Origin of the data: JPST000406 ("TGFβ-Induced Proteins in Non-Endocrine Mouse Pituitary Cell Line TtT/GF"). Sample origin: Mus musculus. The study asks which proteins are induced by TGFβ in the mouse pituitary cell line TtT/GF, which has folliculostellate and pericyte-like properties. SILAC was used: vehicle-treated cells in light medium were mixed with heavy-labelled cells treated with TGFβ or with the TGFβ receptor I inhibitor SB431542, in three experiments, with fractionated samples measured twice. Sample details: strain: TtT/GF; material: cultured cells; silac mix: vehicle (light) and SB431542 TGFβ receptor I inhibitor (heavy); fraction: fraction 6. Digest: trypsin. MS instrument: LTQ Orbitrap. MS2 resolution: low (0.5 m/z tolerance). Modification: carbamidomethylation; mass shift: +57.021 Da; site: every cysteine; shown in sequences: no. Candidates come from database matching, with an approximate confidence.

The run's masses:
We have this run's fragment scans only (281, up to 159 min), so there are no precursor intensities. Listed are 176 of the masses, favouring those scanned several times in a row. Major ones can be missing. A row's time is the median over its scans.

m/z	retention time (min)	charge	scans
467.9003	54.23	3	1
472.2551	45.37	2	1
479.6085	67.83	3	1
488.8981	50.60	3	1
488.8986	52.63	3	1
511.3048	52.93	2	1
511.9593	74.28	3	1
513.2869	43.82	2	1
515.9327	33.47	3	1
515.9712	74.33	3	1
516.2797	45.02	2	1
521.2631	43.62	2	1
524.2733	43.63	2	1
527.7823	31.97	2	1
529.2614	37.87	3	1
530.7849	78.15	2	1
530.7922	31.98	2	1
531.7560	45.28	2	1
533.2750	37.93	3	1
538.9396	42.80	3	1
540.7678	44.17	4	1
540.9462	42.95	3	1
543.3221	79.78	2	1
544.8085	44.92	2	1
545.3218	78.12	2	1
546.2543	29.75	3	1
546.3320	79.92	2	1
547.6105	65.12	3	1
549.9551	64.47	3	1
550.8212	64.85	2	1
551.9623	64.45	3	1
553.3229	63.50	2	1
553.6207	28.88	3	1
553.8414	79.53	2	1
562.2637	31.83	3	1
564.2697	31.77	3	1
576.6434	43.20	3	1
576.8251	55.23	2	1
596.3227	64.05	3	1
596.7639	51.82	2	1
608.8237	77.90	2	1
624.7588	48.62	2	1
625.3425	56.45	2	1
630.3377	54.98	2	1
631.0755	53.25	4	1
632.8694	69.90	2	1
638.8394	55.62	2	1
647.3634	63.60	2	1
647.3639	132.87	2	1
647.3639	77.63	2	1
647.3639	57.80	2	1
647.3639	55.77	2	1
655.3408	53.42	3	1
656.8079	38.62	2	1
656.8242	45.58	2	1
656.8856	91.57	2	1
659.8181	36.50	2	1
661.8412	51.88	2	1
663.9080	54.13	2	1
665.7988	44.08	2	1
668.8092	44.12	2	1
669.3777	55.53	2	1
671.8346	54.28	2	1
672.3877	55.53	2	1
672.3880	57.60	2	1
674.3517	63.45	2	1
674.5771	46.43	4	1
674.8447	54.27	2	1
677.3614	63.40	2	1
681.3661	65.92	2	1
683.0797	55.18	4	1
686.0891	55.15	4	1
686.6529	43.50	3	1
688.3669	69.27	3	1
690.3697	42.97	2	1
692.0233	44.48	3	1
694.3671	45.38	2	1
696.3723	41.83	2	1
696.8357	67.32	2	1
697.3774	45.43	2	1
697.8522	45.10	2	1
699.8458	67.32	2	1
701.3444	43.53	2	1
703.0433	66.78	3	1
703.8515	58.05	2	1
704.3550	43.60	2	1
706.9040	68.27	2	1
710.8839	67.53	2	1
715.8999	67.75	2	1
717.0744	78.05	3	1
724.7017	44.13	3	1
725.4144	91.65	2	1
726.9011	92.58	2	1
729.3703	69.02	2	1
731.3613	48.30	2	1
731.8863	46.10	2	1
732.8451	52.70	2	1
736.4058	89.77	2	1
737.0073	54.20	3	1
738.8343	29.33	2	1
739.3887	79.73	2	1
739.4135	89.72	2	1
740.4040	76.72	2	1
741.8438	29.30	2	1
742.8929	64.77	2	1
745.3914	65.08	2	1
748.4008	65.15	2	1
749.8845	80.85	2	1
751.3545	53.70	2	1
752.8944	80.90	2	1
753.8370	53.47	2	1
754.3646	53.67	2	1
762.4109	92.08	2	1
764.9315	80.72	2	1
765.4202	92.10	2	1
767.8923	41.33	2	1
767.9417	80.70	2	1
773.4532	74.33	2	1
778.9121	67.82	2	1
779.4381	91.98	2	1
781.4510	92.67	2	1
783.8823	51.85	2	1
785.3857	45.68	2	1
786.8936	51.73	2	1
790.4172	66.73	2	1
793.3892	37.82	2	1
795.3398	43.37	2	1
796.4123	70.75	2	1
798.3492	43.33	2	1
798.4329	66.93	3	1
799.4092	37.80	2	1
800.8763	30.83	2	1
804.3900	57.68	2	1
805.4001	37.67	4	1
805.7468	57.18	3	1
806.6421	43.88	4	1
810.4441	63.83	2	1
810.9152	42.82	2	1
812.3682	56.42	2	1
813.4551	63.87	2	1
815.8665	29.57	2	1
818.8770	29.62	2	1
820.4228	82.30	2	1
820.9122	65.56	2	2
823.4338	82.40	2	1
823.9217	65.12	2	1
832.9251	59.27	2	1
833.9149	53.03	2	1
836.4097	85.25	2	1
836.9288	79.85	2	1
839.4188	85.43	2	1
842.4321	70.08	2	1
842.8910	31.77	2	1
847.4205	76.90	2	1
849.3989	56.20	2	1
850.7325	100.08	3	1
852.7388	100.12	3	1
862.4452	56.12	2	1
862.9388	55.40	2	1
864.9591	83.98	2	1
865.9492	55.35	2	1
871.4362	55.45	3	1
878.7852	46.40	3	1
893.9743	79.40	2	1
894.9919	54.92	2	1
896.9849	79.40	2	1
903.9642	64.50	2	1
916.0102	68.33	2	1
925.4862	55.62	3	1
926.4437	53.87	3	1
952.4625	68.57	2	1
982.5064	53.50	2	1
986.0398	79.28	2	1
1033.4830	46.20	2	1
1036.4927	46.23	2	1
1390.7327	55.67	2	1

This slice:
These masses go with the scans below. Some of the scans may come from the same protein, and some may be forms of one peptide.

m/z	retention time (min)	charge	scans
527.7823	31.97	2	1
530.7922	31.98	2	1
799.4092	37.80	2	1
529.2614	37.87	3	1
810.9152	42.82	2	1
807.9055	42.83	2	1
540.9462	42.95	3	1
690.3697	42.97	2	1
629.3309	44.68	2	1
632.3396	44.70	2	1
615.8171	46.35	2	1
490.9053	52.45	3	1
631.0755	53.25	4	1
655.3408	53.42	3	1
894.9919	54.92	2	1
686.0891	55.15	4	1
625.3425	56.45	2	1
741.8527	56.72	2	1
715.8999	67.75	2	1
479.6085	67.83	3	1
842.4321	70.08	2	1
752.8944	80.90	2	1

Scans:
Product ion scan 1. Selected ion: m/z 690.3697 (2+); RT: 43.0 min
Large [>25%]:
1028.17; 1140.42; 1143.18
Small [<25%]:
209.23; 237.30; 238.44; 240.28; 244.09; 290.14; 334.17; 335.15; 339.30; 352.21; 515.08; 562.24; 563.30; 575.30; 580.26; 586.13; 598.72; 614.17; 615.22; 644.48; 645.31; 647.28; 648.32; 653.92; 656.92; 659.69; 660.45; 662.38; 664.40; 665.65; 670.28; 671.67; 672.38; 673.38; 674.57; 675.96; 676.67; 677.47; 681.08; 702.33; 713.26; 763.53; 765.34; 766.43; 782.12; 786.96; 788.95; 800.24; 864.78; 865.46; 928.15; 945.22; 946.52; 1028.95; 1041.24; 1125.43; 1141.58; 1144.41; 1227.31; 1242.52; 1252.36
Assignments: 580.26 (y5+), 766.43 (y7+), 865.46 (y8+), 1028.17 (y9+), 1143.18 (y10+), 1242.52 (y11+), 237.30 (b2+), 352.21 (b3+), 515.08 (b4+), 614.17 (b5+), 800.24 (b7+), 928.15 (b8+), 1041.24 (b9+), 1140.42 (b10+), 1227.31 (b11+), 562.24 (y5-H2O+), 1125.43 (y10-H2O+), 334.17 (b3-H2O+), 782.12 (b7-H2O+), 586.13 (a5+), 681.08 (precursor-H2O++), 615.22 (b5+ isotope), 1141.58 (b10+ isotope)
Rank 1: HVDYVADQIVSK[+6.0201] (prob. 0.99)
Source protein: DNA topoisomerase 2-alpha (Top2a, Q01320)

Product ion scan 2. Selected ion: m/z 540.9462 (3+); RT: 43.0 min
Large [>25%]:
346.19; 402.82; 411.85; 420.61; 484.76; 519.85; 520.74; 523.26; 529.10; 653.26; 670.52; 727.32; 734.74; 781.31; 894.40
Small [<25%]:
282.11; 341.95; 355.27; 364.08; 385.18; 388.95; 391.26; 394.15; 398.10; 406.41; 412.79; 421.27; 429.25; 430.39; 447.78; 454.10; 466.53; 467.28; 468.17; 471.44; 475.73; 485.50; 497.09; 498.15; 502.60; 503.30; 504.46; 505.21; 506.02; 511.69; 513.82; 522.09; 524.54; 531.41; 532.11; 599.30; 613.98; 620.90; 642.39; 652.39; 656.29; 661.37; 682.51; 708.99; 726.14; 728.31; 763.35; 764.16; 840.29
Assignments: 282.11 (y2+), 653.26 (y5+), 781.31 (y6+), 391.26 (y6++), 894.40 (y7+), 447.78 (y7++), 511.69 (y8++), 656.29 (y11++), 498.15 (b5+), 599.30 (b6+), 727.32 (b7+), 364.08 (b7++), 840.29 (b8+), 420.61 (b8++), 484.76 (b9++), 613.98 (b11++), 670.52 (b12++), 734.74 (b13++), 763.35 (y6-H2O+), 355.27 (b7-H2O++), 411.85 (b8-H2O++), 475.73 (b9-H2O++), 661.37 (b12-H2O++), 728.31 (b7+ isotope)
Rank 1: AHTSTTQLQEELEK[+6.0201] (prob. 0.99)
Source protein: SEC23-interacting protein (Sec23ip, Q6NZC7)

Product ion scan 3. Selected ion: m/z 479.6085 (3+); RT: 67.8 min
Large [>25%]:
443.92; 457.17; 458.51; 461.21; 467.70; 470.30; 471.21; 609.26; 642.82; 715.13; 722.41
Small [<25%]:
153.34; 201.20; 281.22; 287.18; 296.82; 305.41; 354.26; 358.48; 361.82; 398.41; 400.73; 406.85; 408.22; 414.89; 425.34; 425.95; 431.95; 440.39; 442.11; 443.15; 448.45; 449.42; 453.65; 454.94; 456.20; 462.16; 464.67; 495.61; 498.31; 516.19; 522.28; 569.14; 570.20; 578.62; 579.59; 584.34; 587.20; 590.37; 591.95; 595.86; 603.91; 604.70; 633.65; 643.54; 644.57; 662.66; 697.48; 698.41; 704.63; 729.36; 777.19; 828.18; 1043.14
Assignments: 281.22 (y2+), 522.28 (y4+), 609.26 (y5+), 722.41 (y6+), 361.82 (y6++), 425.95 (y7++), 461.21 (y8++), 604.70 (y11++), 662.66 (y12++), 516.19 (b5+), 587.20 (b6+), 715.13 (b7+), 358.48 (b7++), 828.18 (b8+), 414.89 (b8++), 458.51 (b9++), 578.62 (b11++), 642.82 (b12++)
Rank 1: IDSLSAQLSQLQK[+6.0201] (prob. 0.99)
Source protein: Prelamin-A/C (Lmna, P48678)

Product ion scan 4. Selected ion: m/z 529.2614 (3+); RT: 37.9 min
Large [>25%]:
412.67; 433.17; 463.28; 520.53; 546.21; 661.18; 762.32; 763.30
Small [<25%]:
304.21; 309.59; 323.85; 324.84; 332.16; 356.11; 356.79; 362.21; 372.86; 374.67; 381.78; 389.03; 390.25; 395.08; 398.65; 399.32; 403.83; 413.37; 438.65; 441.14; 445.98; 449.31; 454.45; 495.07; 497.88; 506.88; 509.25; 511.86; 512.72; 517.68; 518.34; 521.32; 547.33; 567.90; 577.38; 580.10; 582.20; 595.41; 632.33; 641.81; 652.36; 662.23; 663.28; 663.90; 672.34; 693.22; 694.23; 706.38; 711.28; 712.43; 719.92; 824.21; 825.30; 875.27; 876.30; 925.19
Assignments: 304.21 (y2+), 433.17 (y3+), 546.21 (y4+), 661.18 (y5+), 762.32 (y6+), 381.78 (y6++), 875.27 (y7+), 672.34 (y11++), 509.25 (b4+), 580.10 (b5+), 711.28 (b6+), 356.11 (b6++), 824.21 (b7+), 412.67 (b7++), 463.28 (b8++), 520.53 (b9++), 577.38 (b10++), 641.81 (b11++), 706.38 (b12++), 362.21 (b3-H2O+), 403.83 (b7-H2O++), 511.86 (b9-H2O++), 547.33 (y4+ isotope), 662.23 (y5+ isotope), 712.43 (b6+ isotope), 763.30 (y6+ isotope), 825.30 (b7+ isotope), 876.30 (y7+ isotope)
Rank 1: NKHEAMITDLEER (prob. 0.99)
Source protein: Myosin-9 (Myh9, Q8VDD5)

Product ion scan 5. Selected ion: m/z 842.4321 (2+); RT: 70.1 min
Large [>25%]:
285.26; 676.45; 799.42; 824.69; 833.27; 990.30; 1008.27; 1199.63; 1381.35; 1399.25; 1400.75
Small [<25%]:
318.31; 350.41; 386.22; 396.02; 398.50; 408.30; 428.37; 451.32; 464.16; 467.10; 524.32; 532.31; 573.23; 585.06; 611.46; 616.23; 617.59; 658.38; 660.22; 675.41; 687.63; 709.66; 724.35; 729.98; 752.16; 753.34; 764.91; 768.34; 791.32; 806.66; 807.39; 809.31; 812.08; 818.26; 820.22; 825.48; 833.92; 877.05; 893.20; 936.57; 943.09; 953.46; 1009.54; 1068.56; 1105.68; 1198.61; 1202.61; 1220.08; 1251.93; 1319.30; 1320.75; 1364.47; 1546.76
Assignments: 464.16 (y4+), 676.45 (y6+), 791.32 (y7+), 396.02 (y7++), 1068.56 (y9+), 1199.63 (y10+), 1399.25 (y12+), 1546.76 (y13+), 285.26 (b2+), 386.22 (b3+), 616.23 (b5+), 893.20 (b7+), 1008.27 (b8+), 1319.30 (b11+), 660.22 (b11++), 658.38 (y6-H2O+), 764.91 (y13-H2O++), 467.10 (b4-H2O+), 990.30 (b8-H2O+), 833.27 (precursor-H2O++)
Rank 1: HFTVMNYDPDVVLK[+6.0201] (prob. 0.99)
Source protein: Tubulin--tyrosine ligase-like protein 12 (Ttll12, Q3UDE2)

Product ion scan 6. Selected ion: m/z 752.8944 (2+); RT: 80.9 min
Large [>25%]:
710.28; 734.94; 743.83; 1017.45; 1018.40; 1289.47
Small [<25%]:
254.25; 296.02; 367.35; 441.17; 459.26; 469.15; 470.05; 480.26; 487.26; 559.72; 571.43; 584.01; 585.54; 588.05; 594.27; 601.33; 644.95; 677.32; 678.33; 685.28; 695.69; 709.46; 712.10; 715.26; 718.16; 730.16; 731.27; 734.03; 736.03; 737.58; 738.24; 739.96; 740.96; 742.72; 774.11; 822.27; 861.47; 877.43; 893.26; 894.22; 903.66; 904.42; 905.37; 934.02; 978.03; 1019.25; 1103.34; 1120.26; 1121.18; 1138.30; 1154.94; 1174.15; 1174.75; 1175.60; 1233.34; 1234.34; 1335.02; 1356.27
Assignments: 254.25 (y2+), 367.35 (y3+), 480.26 (y4+), 594.27 (y5+), 904.42 (y7+), 1018.40 (y8+), 1174.75 (y10+), 1289.47 (y11+), 695.69 (y12++), 487.26 (b5+), 601.33 (b6+), 1138.30 (b10+), 469.15 (b5-H2O+), 584.01 (b6-NH3+), 730.16 (b7-H2O+), 731.27 (b7-NH3+), 893.26 (b8-H2O+), 894.22 (b8-NH3+), 1120.26 (b10-H2O+), 1233.34 (b11-H2O+), 1234.34 (b11-NH3+), 459.26 (a5+), 743.83 (precursor-H2O++), 905.37 (y7+ isotope), 1019.25 (y8+ isotope)
Rank 1: NTDGVNFYNILTK[+6.0201] (prob. 0.99)
Source protein: Retinoid-inducible serine carboxypeptidase (Scpep1, Q920A5)

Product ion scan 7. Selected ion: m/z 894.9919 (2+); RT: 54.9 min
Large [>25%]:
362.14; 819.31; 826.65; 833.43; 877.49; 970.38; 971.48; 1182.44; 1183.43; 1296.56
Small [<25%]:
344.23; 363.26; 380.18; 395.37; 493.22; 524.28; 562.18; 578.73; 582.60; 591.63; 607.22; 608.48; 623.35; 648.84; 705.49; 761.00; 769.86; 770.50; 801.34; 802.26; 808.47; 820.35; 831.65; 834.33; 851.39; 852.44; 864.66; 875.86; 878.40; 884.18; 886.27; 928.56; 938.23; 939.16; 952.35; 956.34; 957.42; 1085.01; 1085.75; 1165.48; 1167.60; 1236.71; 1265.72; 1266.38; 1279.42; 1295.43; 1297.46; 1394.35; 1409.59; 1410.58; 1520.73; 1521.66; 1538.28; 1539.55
Assignments: 524.28 (y4+), 623.35 (y5+), 833.43 (y7+), 970.38 (y8+), 1182.44 (y10+), 591.63 (y10++), 1296.56 (y11+), 648.84 (y11++), 1409.59 (y12+), 705.49 (y12++), 769.86 (y13++), 826.65 (y14++), 380.18 (b3+), 493.22 (b4+), 607.22 (b5+), 819.31 (b7+), 956.34 (b8+), 1165.48 (y10-NH3+), 1520.73 (y13-H2O+), 761.00 (y13-H2O++), 362.14 (b3-H2O+), 801.34 (b7-H2O+), 363.26 (b3-H2O+ isotope), 820.35 (b7+ isotope), 834.33 (y7+ isotope), 957.42 (b8+ isotope), 971.48 (y8+ isotope), 1183.43 (y10+ isotope), 1297.46 (y11+ isotope), 1410.58 (y12+ isotope)
Rank 1: HLEINPDHPIVETLR[+6.0201] (prob. 0.99)
Source protein: Heat shock protein HSP 90-beta (Hsp90ab1, P11499)

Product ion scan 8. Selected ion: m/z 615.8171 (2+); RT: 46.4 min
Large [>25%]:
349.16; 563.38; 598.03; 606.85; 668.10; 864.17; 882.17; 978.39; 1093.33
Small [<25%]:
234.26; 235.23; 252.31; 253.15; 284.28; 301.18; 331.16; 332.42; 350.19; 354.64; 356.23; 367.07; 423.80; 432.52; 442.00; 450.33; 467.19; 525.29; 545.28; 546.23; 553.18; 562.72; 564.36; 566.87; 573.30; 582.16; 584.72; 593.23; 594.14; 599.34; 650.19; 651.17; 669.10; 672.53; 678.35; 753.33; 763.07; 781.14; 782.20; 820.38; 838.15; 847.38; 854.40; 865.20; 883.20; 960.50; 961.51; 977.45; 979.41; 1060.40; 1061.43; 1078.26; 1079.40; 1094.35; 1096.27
Assignments: 349.16 (y3+), 450.33 (y4+), 563.38 (y5+), 678.35 (y6+), 864.17 (y7+), 978.39 (y8+), 1093.33 (y9+), 253.15 (b2+), 367.07 (b3+), 553.18 (b4+), 668.10 (b5+), 781.14 (b6+), 882.17 (b7+), 1078.26 (b9+), 545.28 (y5-H2O+), 847.38 (y7-NH3+), 960.50 (y8-H2O+), 650.19 (b5-H2O+), 763.07 (b6-H2O+), 1060.40 (b9-H2O+), 606.85 (precursor-H2O++), 350.19 (y3+ isotope), 564.36 (y5+ isotope), 669.10 (b5+ isotope), 782.20 (b6+ isotope), 883.20 (b7+ isotope), 1079.40 (b9+ isotope), 1094.35 (y9+ isotope)
Rank 1: HDNWDLTPVK[+6.0201] (prob. 0.99)
Source protein: Serum paraoxonase/lactonase 3 (Pon3, Q62087)

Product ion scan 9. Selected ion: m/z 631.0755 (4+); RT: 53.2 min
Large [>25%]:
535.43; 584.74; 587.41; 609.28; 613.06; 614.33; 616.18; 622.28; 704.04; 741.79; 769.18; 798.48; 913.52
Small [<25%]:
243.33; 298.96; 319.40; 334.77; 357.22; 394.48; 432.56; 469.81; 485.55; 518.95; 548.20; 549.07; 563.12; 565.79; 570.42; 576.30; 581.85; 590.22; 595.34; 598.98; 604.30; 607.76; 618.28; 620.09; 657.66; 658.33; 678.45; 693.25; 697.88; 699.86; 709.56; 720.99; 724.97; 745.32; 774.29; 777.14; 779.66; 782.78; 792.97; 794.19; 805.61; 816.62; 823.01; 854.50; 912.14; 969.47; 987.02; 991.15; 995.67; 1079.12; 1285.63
Assignments: nothing assigned
Rank 1: none found

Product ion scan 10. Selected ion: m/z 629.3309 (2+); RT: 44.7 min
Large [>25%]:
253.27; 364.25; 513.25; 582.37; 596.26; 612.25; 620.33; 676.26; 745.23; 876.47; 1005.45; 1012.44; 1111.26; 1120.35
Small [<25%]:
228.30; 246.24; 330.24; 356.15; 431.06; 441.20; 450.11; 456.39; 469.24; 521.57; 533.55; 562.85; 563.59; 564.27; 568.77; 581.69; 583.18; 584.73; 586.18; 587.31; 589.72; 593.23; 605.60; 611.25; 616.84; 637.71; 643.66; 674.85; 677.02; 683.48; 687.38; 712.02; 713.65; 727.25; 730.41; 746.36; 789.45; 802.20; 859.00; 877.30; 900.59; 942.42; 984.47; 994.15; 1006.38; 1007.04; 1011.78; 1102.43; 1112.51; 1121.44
Assignments: 246.24 (y2+), 456.39 (y4+), 513.25 (y5+), 676.26 (y6+), 789.45 (y7+), 876.47 (y8+), 1005.45 (y9+), 1120.35 (y10+), 253.27 (b2+), 469.24 (b4+), 582.37 (b5+), 745.23 (b6+), 802.20 (b7+), 450.11 (b8++), 1012.44 (b9+), 1111.26 (b10+), 1102.43 (y10-H2O+), 564.27 (b5-H2O+), 727.25 (b6-H2O+), 984.47 (a9+), 441.20 (a4+ or b8-H2O++), 620.33 (precursor-H2O++), 583.18 (b5+ isotope), 746.36 (b6+ isotope), 877.30 (y8+ isotope), 1006.38 (y9+ isotope), 1121.44 (y10+ isotope)
Rank 1: HDESLYGPIVK (prob. 0.99)
Source protein: Protein O-glucosyltransferase 2 (Poglut2, Q9JHP7)

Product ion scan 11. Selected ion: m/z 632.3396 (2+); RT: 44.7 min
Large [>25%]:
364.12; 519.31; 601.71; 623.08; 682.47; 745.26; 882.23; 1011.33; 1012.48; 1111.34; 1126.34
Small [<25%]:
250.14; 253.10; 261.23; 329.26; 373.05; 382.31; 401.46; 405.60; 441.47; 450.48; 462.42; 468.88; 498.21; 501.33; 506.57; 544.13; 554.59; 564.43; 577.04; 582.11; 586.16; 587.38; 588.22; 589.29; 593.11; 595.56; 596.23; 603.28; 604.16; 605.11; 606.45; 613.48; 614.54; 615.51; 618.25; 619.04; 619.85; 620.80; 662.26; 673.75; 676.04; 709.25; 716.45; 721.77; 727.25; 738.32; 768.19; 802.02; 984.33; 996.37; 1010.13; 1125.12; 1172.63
Relative to scan 10, this peptide measures about 6.02 Da heavier. The peaks in common include scan 10's b2+, b4+, b5+, b6+ and b10+. Moved by the same mass: scan 10's y4+ to 462.42, y5+ to 519.31, y6+ to 682.47, y8+ to 882.23, y9+ to 1011.33.
Assignments: 462.42 (y4+), 519.31 (y5+), 682.47 (y6+), 882.23 (y8+), 1011.33 (y9+), 1126.34 (y10+), 253.10 (b2+), 468.88 (b4+), 582.11 (b5+), 745.26 (b6+), 373.05 (b6++), 1111.34 (b10+), 501.33 (y5-H2O+), 727.25 (b6-H2O+), 984.33 (a9+), 364.12 (b3-H2O+ or b6-H2O++), 506.57 (y9++ or b9++), 623.08 (precursor-H2O++), 1012.48 (y9+ isotope)
Rank 1: HDESLYGPIVK[+6.0201] (prob. 0.99)
Source protein: Protein O-glucosyltransferase 2 (Poglut2, Q9JHP7)

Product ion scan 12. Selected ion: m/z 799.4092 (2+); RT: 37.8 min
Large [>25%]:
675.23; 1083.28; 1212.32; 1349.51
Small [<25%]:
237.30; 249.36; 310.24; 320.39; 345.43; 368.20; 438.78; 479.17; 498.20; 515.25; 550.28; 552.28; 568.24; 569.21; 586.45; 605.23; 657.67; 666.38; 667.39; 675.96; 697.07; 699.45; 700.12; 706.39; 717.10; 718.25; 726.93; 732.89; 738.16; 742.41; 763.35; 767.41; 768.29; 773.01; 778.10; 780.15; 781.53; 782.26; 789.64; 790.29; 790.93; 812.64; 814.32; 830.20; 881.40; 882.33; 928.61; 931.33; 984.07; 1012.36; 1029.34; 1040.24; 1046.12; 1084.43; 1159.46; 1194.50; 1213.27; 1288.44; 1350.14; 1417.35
Assignments: 310.24 (y2+), 552.28 (y4+), 667.39 (y5+), 768.29 (y6+), 881.40 (y7+), 1012.36 (y8+), 1083.28 (y9+), 1212.32 (y10+), 1349.51 (y11+), 675.23 (y11++), 742.41 (y12++), 515.25 (b4+), 717.10 (b6+), 830.20 (b7+), 931.33 (b8+), 1046.12 (b9+), 1159.46 (b10+), 1288.44 (b11+), 1194.50 (y10-H2O+), 368.20 (b3-H2O+), 498.20 (b4-NH3+), 568.24 (b5-H2O+), 700.12 (b6-NH3+), 1029.34 (b9-NH3+), 790.29 (precursor-H2O++), 718.25 (b6+ isotope), 882.33 (y7+ isotope), 1084.43 (y9+ isotope), 1213.27 (y10+ isotope)
Rank 1: NK[+6.0201]HEAMITDLEER[+6.0201] (prob. 0.99)
Source protein: Myosin-9 (Myh9, Q8VDD5)

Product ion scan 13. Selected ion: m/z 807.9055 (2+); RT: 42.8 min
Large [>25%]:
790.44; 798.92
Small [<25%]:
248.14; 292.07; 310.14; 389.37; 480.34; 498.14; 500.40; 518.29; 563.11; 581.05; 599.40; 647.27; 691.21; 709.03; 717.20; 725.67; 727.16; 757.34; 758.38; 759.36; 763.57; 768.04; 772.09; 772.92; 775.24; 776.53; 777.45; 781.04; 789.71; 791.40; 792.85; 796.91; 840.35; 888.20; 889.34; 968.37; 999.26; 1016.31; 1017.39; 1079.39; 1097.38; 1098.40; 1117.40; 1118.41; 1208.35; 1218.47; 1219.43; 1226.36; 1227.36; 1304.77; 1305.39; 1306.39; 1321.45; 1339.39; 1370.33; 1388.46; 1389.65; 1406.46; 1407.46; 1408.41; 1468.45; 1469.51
Compared with scan 2, the neutral mass is about 6.02 Da lighter. Recurring here: scan 2's b7+ and b8+. Shifted by that mass: that scan's y5+ to 647.27, y6+ to 775.24, y7+ to 888.20.
Assignments: 518.29 (y4+), 647.27 (y5+), 775.24 (y6+), 888.20 (y7+), 1016.31 (y8+), 1117.40 (y9+), 1218.47 (y10+), 1305.39 (y11+), 1406.46 (y12+), 772.09 (y13++), 310.14 (b3+), 727.16 (b7+), 840.35 (b8+), 968.37 (b9+), 1097.38 (b10+), 1226.36 (b11+), 1339.39 (b12+), 1468.45 (b13+), 999.26 (y8-NH3+), 1388.46 (y12-H2O+), 292.07 (b3-H2O+), 709.03 (b7-H2O+), 798.92 (precursor-H2O++), 889.34 (y7+ isotope), 1017.39 (y8+ isotope), 1098.40 (b10+ isotope), 1118.41 (y9+ isotope), 1219.43 (y10+ isotope), 1227.36 (b11+ isotope), 1306.39 (y11+ isotope), 1389.65 (y12-H2O+ isotope), 1407.46 (y12+ isotope), 1469.51 (b13+ isotope)
Rank 1: AHTSTTQLQEELEK (prob. 0.99)
Source protein: SEC23-interacting protein (Sec23ip, Q6NZC7)

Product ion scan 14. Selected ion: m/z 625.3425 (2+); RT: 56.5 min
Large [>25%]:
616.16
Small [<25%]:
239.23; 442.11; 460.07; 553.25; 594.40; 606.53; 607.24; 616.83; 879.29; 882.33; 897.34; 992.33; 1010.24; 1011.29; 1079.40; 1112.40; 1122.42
Assignments: 882.33 (y8+), 442.11 (y8++), 1011.29 (y9+), 1112.40 (y10+), 897.34 (b8+), 1010.24 (b9+), 879.29 (b8-H2O+), 992.33 (b9-H2O+), 1079.40 (b10-H2O+), 616.16 (precursor-H2O++)
Rank 1: HTESLESLLSK[+6.0201] (prob. 0.99)
Source protein: Cytoskeleton-associated protein 4 (Ckap4, Q8BMK4)

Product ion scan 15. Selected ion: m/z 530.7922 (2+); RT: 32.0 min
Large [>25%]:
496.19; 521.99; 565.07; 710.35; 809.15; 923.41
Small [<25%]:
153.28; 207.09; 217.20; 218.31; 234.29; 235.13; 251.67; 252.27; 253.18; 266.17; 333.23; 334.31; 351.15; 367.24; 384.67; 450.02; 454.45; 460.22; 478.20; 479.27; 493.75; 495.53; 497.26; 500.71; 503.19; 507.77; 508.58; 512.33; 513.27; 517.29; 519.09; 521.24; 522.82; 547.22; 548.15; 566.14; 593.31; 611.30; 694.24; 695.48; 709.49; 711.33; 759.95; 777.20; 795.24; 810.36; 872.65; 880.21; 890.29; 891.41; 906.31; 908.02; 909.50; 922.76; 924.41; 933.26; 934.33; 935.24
Assignments: 266.17 (y2+), 367.24 (y3+), 496.19 (y4+), 611.30 (y5+), 710.35 (y6+), 809.15 (y7+), 923.41 (y8+), 351.15 (b3+), 450.02 (b4+), 565.07 (b5+), 694.24 (b6+), 795.24 (b7+), 478.20 (y4-H2O+), 593.31 (y5-H2O+), 906.31 (y8-NH3+), 235.13 (b2-NH3+), 333.23 (b3-H2O+), 547.22 (b5-H2O+), 548.15 (b5-NH3+), 777.20 (b7-H2O+), 890.29 (b8-H2O+), 521.99 (precursor-H2O++), 497.26 (y4+ isotope), 566.14 (b5+ isotope), 711.33 (y6+ isotope), 924.41 (y8+ isotope)
Rank 1: HNVVDETLK[+6.0201] (prob. 0.99)
Source protein: Motile sperm domain-containing protein 2 (Mospd2, Q9CWP6)

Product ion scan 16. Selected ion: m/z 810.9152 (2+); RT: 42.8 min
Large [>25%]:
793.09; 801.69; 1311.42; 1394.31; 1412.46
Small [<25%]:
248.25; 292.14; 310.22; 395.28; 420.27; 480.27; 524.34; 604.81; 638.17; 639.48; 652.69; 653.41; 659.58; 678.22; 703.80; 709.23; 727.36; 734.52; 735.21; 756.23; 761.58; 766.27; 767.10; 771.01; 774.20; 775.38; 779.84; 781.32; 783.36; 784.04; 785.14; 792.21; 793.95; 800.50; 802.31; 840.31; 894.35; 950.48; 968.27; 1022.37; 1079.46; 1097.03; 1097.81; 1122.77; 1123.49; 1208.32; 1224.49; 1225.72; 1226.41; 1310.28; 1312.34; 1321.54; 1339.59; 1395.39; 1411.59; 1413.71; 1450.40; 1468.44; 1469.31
The same neutral mass as scan 2, in a different charge state and at about the same time. Shared peaks include that scan's b7+, b8+, y5+, y6+ and y7+.
Assignments: 395.28 (y3+), 524.34 (y4+), 653.41 (y5+), 781.32 (y6+), 894.35 (y7+), 1022.37 (y8+), 1123.49 (y9+), 1224.49 (y10+), 1311.42 (y11+), 1412.46 (y12+), 775.38 (y13++), 310.22 (b3+), 727.36 (b7+), 840.31 (b8+), 968.27 (b9+), 1226.41 (b11+), 1339.59 (b12+), 1468.44 (b13+), 292.14 (b3-H2O+), 480.27 (b5-H2O+), 709.23 (b7-H2O+), 950.48 (b9-H2O+), 1079.46 (b10-H2O+), 1208.32 (b11-H2O+), 1321.54 (b12-H2O+), 801.69 (precursor-H2O++), 1312.34 (y11+ isotope), 1469.31 (b13+ isotope)
Rank 1: AHTSTTQLQEELEK[+6.0201] (prob. 0.99)
Source protein: SEC23-interacting protein (Sec23ip, Q6NZC7)

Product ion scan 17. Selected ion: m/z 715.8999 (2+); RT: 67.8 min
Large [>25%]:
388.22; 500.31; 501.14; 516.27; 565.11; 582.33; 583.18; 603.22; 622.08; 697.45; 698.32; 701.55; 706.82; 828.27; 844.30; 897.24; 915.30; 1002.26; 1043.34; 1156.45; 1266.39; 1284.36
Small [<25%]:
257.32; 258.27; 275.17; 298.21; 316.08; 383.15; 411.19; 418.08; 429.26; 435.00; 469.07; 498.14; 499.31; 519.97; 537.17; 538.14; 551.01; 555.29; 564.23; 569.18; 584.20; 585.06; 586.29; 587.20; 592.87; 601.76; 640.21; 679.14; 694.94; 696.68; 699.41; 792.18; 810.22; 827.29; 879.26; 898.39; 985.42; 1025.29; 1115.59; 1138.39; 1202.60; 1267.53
Relative to scan 3, this peptide measures about 6.02 Da lighter. The peaks in common include scan 3's b6+ and b8+. Shifted by that mass, divided by the ion's charge: that scan's y2+ to 275.17, y4+ to 516.27, y5+ to 603.22, y11++ to 601.76.
Assignments: 275.17 (y2+), 388.22 (y3+), 516.27 (y4+), 603.22 (y5+), 844.30 (y7+), 1002.26 (y9+), 1115.59 (y10+), 1202.60 (y11+), 601.76 (y11++), 316.08 (b3+), 429.26 (b4+), 587.20 (b6+), 828.27 (b8+), 1043.34 (b10+), 1156.45 (b11+), 827.29 (y7-NH3+), 985.42 (y9-NH3+), 592.87 (y11-H2O++), 411.19 (b4-H2O+), 569.18 (b6-H2O+), 810.22 (b8-H2O+), 897.24 (b9-H2O+), 1025.29 (b10-H2O+), 1138.39 (b11-H2O+), 498.14 (b5-H2O+ or y4-H2O+), 915.30 (y8+ or b9+), 706.82 (precursor-H2O++)
Rank 1: IDSLSAQLSQLQK (prob. 0.99)
Source protein: Prelamin-A/C (Lmna, P48678)

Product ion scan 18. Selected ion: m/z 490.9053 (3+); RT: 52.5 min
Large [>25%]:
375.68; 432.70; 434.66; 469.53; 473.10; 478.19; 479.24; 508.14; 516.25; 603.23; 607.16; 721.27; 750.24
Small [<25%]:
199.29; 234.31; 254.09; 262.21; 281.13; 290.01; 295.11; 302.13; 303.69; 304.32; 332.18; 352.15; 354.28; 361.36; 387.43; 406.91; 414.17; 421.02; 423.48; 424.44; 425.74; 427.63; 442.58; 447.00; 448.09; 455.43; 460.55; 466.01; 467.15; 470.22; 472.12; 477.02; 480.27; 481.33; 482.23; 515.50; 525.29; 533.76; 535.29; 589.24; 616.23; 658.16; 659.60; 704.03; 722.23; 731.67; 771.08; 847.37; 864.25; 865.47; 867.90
Assignments: 516.25 (y4+), 603.23 (y5+), 302.13 (y5++), 750.24 (y6+), 375.68 (y6++), 864.25 (y7+), 432.70 (y7++), 421.02 (b4+), 508.14 (b5+), 304.32 (b6++), 721.27 (b7+), 361.36 (b7++), 434.66 (b8++), 478.19 (b9++), 616.23 (b11++), 659.60 (b12++), 847.37 (y7-NH3+), 589.24 (b6-H2O+), 295.11 (b6-H2O++), 352.15 (b7-H2O++), 533.76 (b10-H2O++), 607.16 (b6+ or b11-H2O++), 722.23 (b7+ isotope)
Rank 1: HPDASVNFSEFSK[+6.0201] (prob. 0.99)
Source protein: High mobility group protein B1 (Hmgb1, P63158)

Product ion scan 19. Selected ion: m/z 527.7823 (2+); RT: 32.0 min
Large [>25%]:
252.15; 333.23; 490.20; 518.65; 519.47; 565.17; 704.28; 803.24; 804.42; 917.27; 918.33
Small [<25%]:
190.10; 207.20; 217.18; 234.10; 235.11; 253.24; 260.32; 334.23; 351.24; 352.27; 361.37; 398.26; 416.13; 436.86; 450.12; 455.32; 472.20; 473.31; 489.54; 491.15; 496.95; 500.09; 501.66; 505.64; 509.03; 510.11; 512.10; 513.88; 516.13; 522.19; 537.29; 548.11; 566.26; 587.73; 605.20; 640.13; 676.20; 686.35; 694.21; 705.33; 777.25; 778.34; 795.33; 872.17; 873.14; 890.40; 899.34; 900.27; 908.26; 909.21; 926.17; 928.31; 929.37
Against scan 15, the neutral mass is about 6.02 Da lighter. The peaks in common include scan 15's b3+, b4+, b5+, b6+ and b7+. Shifted by that mass: that scan's y3+ to 361.37, y4+ to 490.20, y5+ to 605.20, y6+ to 704.28, y7+ to 803.24.
Assignments: 361.37 (y3+), 490.20 (y4+), 605.20 (y5+), 704.28 (y6+), 803.24 (y7+), 917.27 (y8+), 252.15 (b2+), 351.24 (b3+), 450.12 (b4+), 565.17 (b5+), 694.21 (b6+), 795.33 (b7+), 398.26 (b7++), 908.26 (b8+), 472.20 (y4-H2O+), 686.35 (y6-H2O+), 899.34 (y8-H2O+), 234.10 (b2-H2O+), 235.11 (b2-NH3+), 548.11 (b5-NH3+), 676.20 (b6-H2O+), 777.25 (b7-H2O+), 778.34 (b7-NH3+), 890.40 (b8-H2O+), 518.65 (precursor-H2O++), 352.27 (b3+ isotope), 491.15 (y4+ isotope), 566.26 (b5+ isotope), 705.33 (y6+ isotope), 804.42 (y7+ isotope), 909.21 (b8+ isotope), 918.33 (y8+ isotope)
Rank 1: HNVVDETLK (prob. 0.99)
Source protein: Motile sperm domain-containing protein 2 (Mospd2, Q9CWP6)

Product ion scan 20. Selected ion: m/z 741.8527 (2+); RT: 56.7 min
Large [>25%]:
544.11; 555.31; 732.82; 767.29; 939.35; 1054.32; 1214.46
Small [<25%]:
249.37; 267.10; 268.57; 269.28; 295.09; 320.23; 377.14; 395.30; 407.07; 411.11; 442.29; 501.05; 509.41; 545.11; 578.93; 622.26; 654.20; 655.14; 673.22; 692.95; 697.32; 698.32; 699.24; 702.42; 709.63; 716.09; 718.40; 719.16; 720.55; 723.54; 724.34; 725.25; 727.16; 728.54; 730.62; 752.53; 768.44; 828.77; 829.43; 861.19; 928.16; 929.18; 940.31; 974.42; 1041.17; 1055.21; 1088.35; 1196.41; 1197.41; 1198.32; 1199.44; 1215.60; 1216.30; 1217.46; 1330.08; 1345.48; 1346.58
Assignments: 295.09 (y2+), 555.31 (y4+), 654.20 (y5+), 767.29 (y6+), 939.35 (y8+), 1054.32 (y9+), 1214.46 (y10+), 1345.48 (y11+), 673.22 (y11++), 544.11 (b4+), 716.09 (b6+), 928.16 (b8+), 1041.17 (b9+), 1196.41 (y10-H2O+), 1197.41 (y10-NH3+), 411.11 (b3-H2O+), 732.82 (precursor-H2O++), 545.11 (b4+ isotope), 655.14 (y5+ isotope), 768.44 (y6+ isotope), 929.18 (b8+ isotope), 940.31 (y8+ isotope), 1055.21 (y9+ isotope), 1198.32 (y10-NH3+ isotope), 1215.60 (y10+ isotope), 1346.58 (y11+ isotope)
Rank 1: HMCDGDIVIFNR[+6.0201] (prob. 0.99)
Source protein: DNA-directed RNA polymerase II subunit RPB1 (Polr2a, P08775)

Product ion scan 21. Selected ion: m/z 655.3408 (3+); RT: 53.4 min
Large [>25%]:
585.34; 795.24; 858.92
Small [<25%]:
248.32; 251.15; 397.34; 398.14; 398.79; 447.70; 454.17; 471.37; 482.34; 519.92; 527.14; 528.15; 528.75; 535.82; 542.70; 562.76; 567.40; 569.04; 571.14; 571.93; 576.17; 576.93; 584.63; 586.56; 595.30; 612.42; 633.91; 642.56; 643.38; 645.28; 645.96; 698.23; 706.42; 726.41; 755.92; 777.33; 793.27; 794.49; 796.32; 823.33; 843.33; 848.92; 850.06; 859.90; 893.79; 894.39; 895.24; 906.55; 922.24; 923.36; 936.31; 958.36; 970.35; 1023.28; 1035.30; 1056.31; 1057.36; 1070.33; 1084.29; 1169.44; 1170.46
Assignments: 454.17 (y3+), 569.04 (y4+), 795.24 (y6+), 894.39 (y7+), 1023.28 (y8+), 858.92 (y14++), 595.30 (b5+), 726.41 (b6+), 471.37 (b8++), 535.82 (b9++), 1169.44 (b10+), 585.34 (b10++), 755.92 (b13++), 848.92 (b14++), 906.55 (b15++), 777.33 (y6-H2O+), 398.14 (y6++ or b7-H2O++), 796.32 (y6+ isotope), 895.24 (y7+ isotope), 1170.46 (b10+ isotope)
Rank 1: IK[+6.0201]PHLMSQEVPEDWDK[+6.0201] (prob. 0.99)
Source protein: Protein disulfide-isomerase (P4hb, P09103)

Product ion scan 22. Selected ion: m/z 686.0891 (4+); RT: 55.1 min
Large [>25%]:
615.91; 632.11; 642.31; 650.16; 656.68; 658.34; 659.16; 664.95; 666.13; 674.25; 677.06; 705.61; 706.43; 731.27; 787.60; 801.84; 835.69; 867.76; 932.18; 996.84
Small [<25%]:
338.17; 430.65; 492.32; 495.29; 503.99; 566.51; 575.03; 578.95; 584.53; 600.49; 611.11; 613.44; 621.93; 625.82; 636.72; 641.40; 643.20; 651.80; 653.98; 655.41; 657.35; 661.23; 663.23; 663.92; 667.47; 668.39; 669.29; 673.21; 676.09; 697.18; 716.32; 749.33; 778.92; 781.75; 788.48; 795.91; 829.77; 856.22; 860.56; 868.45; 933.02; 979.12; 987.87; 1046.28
Assignments: 868.45 (y7+), 492.32 (y8++), 706.43 (y12++), 787.60 (y13++), 867.76 (y14++), 932.18 (y15++), 996.84 (y16++), 664.95 (y16+++), 1046.28 (y17++), 835.69 (y22+++), 338.17 (b3+), 650.16 (b7+), 749.33 (b8+), 632.11 (b7-H2O+), 503.99 (b5-H2O+ or b10++), 578.95 (b6+ or y14+++), 656.68 (y11++ or b12-H2O++)
Rank 1: VHTPSGAVEECYVSELDSDK[+6.0201]HTIR[+6.0201] (prob. 0.99)
Source protein: Filamin-C (Flnc, Q8VHX6)

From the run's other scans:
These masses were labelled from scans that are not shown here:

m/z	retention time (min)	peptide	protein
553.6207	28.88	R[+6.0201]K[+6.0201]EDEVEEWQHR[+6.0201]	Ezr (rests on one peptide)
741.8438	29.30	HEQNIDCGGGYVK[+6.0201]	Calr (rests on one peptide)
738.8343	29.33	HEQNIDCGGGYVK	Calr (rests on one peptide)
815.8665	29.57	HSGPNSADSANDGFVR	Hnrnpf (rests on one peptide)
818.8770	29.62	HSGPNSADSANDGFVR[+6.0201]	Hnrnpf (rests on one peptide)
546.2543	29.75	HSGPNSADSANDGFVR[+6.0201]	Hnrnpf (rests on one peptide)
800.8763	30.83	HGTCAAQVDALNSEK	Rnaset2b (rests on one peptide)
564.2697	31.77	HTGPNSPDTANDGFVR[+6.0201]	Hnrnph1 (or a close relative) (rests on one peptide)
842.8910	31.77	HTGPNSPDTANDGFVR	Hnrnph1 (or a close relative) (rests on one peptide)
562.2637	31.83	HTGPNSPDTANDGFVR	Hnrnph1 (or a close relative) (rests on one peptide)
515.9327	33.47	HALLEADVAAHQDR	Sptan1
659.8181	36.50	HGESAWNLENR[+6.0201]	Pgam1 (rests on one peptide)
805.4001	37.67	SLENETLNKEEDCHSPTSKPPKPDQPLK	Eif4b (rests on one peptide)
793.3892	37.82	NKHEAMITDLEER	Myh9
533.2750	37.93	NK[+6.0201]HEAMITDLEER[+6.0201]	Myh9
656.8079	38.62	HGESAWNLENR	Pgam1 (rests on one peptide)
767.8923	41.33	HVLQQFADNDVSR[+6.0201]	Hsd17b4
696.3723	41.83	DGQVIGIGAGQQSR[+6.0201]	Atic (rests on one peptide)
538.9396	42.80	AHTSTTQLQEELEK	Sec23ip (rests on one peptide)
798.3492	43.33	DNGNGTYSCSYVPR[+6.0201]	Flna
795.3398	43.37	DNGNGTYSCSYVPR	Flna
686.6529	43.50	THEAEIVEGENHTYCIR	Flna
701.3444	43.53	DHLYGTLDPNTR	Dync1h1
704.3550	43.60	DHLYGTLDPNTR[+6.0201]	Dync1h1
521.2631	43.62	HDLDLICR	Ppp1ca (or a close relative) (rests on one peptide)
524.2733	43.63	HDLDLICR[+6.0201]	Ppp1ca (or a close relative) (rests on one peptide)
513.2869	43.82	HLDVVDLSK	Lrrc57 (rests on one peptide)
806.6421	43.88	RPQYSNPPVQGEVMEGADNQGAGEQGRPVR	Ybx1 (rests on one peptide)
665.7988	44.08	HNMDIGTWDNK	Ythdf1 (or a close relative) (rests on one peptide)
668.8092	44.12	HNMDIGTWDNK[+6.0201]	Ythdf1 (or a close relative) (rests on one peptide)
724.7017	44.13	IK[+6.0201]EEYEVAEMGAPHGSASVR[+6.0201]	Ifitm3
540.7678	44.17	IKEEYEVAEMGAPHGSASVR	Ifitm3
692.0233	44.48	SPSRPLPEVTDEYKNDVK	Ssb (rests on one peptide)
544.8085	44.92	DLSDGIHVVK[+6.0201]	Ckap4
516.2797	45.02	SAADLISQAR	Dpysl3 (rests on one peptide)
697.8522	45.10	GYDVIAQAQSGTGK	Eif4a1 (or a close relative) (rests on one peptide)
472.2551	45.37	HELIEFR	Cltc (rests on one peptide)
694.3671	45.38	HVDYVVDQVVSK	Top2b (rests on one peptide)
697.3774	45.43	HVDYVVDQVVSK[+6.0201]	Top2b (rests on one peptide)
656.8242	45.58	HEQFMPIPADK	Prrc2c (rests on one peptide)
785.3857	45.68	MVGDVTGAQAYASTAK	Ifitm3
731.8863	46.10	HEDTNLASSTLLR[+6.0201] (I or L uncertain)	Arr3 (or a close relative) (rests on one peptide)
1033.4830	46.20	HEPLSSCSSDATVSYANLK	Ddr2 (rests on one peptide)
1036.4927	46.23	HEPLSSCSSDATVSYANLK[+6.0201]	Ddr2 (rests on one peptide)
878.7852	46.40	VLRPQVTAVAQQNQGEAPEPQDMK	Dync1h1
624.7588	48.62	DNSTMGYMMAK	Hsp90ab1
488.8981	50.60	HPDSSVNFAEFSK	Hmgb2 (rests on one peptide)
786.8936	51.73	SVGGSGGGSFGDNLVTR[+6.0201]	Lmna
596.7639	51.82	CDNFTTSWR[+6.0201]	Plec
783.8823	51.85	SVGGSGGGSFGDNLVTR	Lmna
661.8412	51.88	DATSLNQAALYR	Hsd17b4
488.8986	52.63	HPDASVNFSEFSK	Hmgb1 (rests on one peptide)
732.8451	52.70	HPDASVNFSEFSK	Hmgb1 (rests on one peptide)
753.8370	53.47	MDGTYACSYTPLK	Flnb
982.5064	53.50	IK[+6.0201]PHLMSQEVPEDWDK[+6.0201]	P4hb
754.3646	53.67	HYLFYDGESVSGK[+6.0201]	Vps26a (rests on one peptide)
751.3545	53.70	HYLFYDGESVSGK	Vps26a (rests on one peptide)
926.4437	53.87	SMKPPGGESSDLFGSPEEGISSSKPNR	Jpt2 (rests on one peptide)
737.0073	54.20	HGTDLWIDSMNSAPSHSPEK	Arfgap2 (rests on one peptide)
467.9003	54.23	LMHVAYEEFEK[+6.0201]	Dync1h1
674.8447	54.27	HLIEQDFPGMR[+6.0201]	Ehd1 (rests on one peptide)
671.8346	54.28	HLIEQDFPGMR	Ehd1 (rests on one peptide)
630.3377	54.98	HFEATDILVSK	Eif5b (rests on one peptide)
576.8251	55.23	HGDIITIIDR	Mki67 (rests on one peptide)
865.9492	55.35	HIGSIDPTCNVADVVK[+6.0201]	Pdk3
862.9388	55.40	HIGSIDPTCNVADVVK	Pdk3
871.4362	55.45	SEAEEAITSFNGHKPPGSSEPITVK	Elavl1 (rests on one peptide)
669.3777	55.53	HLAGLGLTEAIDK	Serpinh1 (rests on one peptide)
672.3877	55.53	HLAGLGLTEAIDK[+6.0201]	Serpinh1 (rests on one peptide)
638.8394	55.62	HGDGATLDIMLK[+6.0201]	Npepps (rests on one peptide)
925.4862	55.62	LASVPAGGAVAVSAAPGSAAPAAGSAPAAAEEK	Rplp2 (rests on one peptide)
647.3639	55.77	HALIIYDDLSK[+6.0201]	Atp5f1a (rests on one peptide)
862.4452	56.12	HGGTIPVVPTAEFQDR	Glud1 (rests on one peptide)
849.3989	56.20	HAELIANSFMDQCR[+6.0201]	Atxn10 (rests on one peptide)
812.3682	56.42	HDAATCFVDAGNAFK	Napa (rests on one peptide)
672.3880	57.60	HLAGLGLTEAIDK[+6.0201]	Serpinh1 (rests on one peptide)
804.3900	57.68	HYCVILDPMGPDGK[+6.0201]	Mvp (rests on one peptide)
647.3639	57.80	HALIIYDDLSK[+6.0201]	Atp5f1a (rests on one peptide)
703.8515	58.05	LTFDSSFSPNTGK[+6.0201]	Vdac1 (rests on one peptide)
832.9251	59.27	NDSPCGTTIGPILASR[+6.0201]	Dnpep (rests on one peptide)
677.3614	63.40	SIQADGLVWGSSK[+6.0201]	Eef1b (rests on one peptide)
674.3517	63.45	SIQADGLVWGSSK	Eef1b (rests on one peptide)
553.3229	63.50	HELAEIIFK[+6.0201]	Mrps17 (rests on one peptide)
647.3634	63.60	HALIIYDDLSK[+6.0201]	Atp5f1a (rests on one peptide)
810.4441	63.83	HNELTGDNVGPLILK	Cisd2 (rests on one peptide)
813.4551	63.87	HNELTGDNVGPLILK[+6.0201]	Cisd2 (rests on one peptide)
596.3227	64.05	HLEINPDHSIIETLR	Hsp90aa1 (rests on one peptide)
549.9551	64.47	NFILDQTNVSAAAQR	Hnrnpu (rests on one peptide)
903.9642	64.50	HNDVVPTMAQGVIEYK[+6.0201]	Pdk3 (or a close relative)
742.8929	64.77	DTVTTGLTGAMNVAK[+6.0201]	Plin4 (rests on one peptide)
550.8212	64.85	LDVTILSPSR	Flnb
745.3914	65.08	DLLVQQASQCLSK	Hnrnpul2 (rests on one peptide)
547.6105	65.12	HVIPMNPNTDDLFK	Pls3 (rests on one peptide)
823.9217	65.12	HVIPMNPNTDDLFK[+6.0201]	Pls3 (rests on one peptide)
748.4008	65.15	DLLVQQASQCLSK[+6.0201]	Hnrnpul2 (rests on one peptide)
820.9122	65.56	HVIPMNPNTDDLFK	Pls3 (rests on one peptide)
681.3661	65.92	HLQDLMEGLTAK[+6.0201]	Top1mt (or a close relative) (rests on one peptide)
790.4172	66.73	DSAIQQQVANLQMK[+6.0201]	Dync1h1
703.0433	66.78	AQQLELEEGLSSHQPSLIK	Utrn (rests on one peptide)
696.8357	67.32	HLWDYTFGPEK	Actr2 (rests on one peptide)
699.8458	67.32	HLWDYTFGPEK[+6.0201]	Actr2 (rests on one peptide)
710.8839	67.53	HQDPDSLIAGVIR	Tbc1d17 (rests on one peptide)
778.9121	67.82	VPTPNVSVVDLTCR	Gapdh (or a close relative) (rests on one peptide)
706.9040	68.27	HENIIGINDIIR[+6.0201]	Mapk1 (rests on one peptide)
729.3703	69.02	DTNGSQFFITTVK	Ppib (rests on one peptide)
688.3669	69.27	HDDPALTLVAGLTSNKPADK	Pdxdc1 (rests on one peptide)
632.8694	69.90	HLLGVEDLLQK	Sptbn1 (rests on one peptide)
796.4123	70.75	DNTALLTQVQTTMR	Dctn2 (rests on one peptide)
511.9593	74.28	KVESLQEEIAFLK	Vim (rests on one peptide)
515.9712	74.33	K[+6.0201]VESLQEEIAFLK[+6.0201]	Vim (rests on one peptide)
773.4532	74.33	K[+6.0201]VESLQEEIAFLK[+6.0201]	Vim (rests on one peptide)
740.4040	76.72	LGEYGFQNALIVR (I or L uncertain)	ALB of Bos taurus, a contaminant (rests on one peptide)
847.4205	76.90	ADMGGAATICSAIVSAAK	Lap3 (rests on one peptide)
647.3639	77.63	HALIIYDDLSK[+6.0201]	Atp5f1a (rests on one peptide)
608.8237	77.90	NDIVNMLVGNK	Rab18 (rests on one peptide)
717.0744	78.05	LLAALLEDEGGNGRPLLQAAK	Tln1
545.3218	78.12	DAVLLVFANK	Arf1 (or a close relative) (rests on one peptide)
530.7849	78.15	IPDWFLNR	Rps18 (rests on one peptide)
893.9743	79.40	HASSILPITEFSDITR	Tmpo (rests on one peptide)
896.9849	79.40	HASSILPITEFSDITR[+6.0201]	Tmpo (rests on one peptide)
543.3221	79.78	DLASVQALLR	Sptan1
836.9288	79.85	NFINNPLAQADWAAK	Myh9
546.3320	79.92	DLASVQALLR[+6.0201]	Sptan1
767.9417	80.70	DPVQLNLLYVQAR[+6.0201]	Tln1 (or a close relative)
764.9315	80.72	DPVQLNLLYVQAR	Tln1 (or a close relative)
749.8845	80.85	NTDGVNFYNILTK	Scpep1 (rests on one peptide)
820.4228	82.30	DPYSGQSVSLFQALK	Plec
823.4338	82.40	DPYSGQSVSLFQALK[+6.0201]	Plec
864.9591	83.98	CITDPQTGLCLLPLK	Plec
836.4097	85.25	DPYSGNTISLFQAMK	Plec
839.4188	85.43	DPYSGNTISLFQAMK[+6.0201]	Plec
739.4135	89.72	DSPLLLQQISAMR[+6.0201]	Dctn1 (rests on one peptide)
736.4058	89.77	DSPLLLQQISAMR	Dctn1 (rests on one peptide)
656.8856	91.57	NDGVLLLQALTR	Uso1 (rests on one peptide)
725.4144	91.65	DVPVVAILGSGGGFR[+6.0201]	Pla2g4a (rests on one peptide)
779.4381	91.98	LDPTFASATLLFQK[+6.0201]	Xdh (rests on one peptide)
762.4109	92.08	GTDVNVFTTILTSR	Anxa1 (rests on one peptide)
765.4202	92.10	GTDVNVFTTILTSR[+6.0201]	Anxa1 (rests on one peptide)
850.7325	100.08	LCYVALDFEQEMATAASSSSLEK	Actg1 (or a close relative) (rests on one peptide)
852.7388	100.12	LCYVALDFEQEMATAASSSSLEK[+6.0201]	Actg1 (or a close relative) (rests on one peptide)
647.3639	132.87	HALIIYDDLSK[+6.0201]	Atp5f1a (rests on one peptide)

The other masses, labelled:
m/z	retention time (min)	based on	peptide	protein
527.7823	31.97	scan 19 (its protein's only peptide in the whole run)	HNVVDETLK	Mospd2 (rests on one peptide)
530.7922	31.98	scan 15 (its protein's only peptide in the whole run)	HNVVDETLK[+6.0201]	Mospd2 (rests on one peptide)
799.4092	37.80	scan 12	NK[+6.0201]HEAMITDLEER[+6.0201]	Myh9
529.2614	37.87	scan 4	NKHEAMITDLEER	Myh9
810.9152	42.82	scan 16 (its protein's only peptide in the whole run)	AHTSTTQLQEELEK[+6.0201]	Sec23ip (rests on one peptide)
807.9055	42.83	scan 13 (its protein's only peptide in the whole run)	AHTSTTQLQEELEK	Sec23ip (rests on one peptide)
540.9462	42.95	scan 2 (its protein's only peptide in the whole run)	AHTSTTQLQEELEK[+6.0201]	Sec23ip (rests on one peptide)
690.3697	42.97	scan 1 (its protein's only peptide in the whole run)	HVDYVADQIVSK[+6.0201]	Top2a (rests on one peptide)
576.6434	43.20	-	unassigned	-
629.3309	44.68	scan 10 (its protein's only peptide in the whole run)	HDESLYGPIVK	Poglut2 (rests on one peptide)
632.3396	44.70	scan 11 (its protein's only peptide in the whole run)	HDESLYGPIVK[+6.0201]	Poglut2 (rests on one peptide)
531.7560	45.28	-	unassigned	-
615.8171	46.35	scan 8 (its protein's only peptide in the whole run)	HDNWDLTPVK[+6.0201]	Pon3 (rests on one peptide)
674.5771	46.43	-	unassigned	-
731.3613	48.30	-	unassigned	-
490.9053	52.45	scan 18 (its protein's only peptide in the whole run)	HPDASVNFSEFSK[+6.0201]	Hmgb1 (rests on one peptide)
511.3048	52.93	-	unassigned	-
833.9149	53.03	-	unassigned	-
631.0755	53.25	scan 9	unassigned	-
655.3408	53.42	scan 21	IK[+6.0201]PHLMSQEVPEDWDK[+6.0201]	P4hb
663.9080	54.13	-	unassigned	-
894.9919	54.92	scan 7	HLEINPDHPIVETLR[+6.0201]	Hsp90ab1
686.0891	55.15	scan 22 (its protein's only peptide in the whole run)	VHTPSGAVEECYVSELDSDK[+6.0201]HTIR[+6.0201]	Flnc (rests on one peptide)
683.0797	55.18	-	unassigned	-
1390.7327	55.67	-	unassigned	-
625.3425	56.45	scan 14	HTESLESLLSK[+6.0201]	Ckap4
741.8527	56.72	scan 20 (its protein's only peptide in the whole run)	HMCDGDIVIFNR[+6.0201]	Polr2a (rests on one peptide)
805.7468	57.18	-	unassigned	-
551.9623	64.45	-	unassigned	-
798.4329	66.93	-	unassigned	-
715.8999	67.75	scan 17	IDSLSAQLSQLQK	Lmna
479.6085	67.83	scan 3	IDSLSAQLSQLQK[+6.0201]	Lmna
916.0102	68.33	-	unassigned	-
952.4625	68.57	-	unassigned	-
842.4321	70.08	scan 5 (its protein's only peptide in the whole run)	HFTVMNYDPDVVLK[+6.0201]	Ttll12 (rests on one peptide)
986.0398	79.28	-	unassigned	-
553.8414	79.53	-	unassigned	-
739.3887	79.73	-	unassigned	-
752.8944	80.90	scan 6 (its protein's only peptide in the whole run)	NTDGVNFYNILTK[+6.0201]	Scpep1 (rests on one peptide)
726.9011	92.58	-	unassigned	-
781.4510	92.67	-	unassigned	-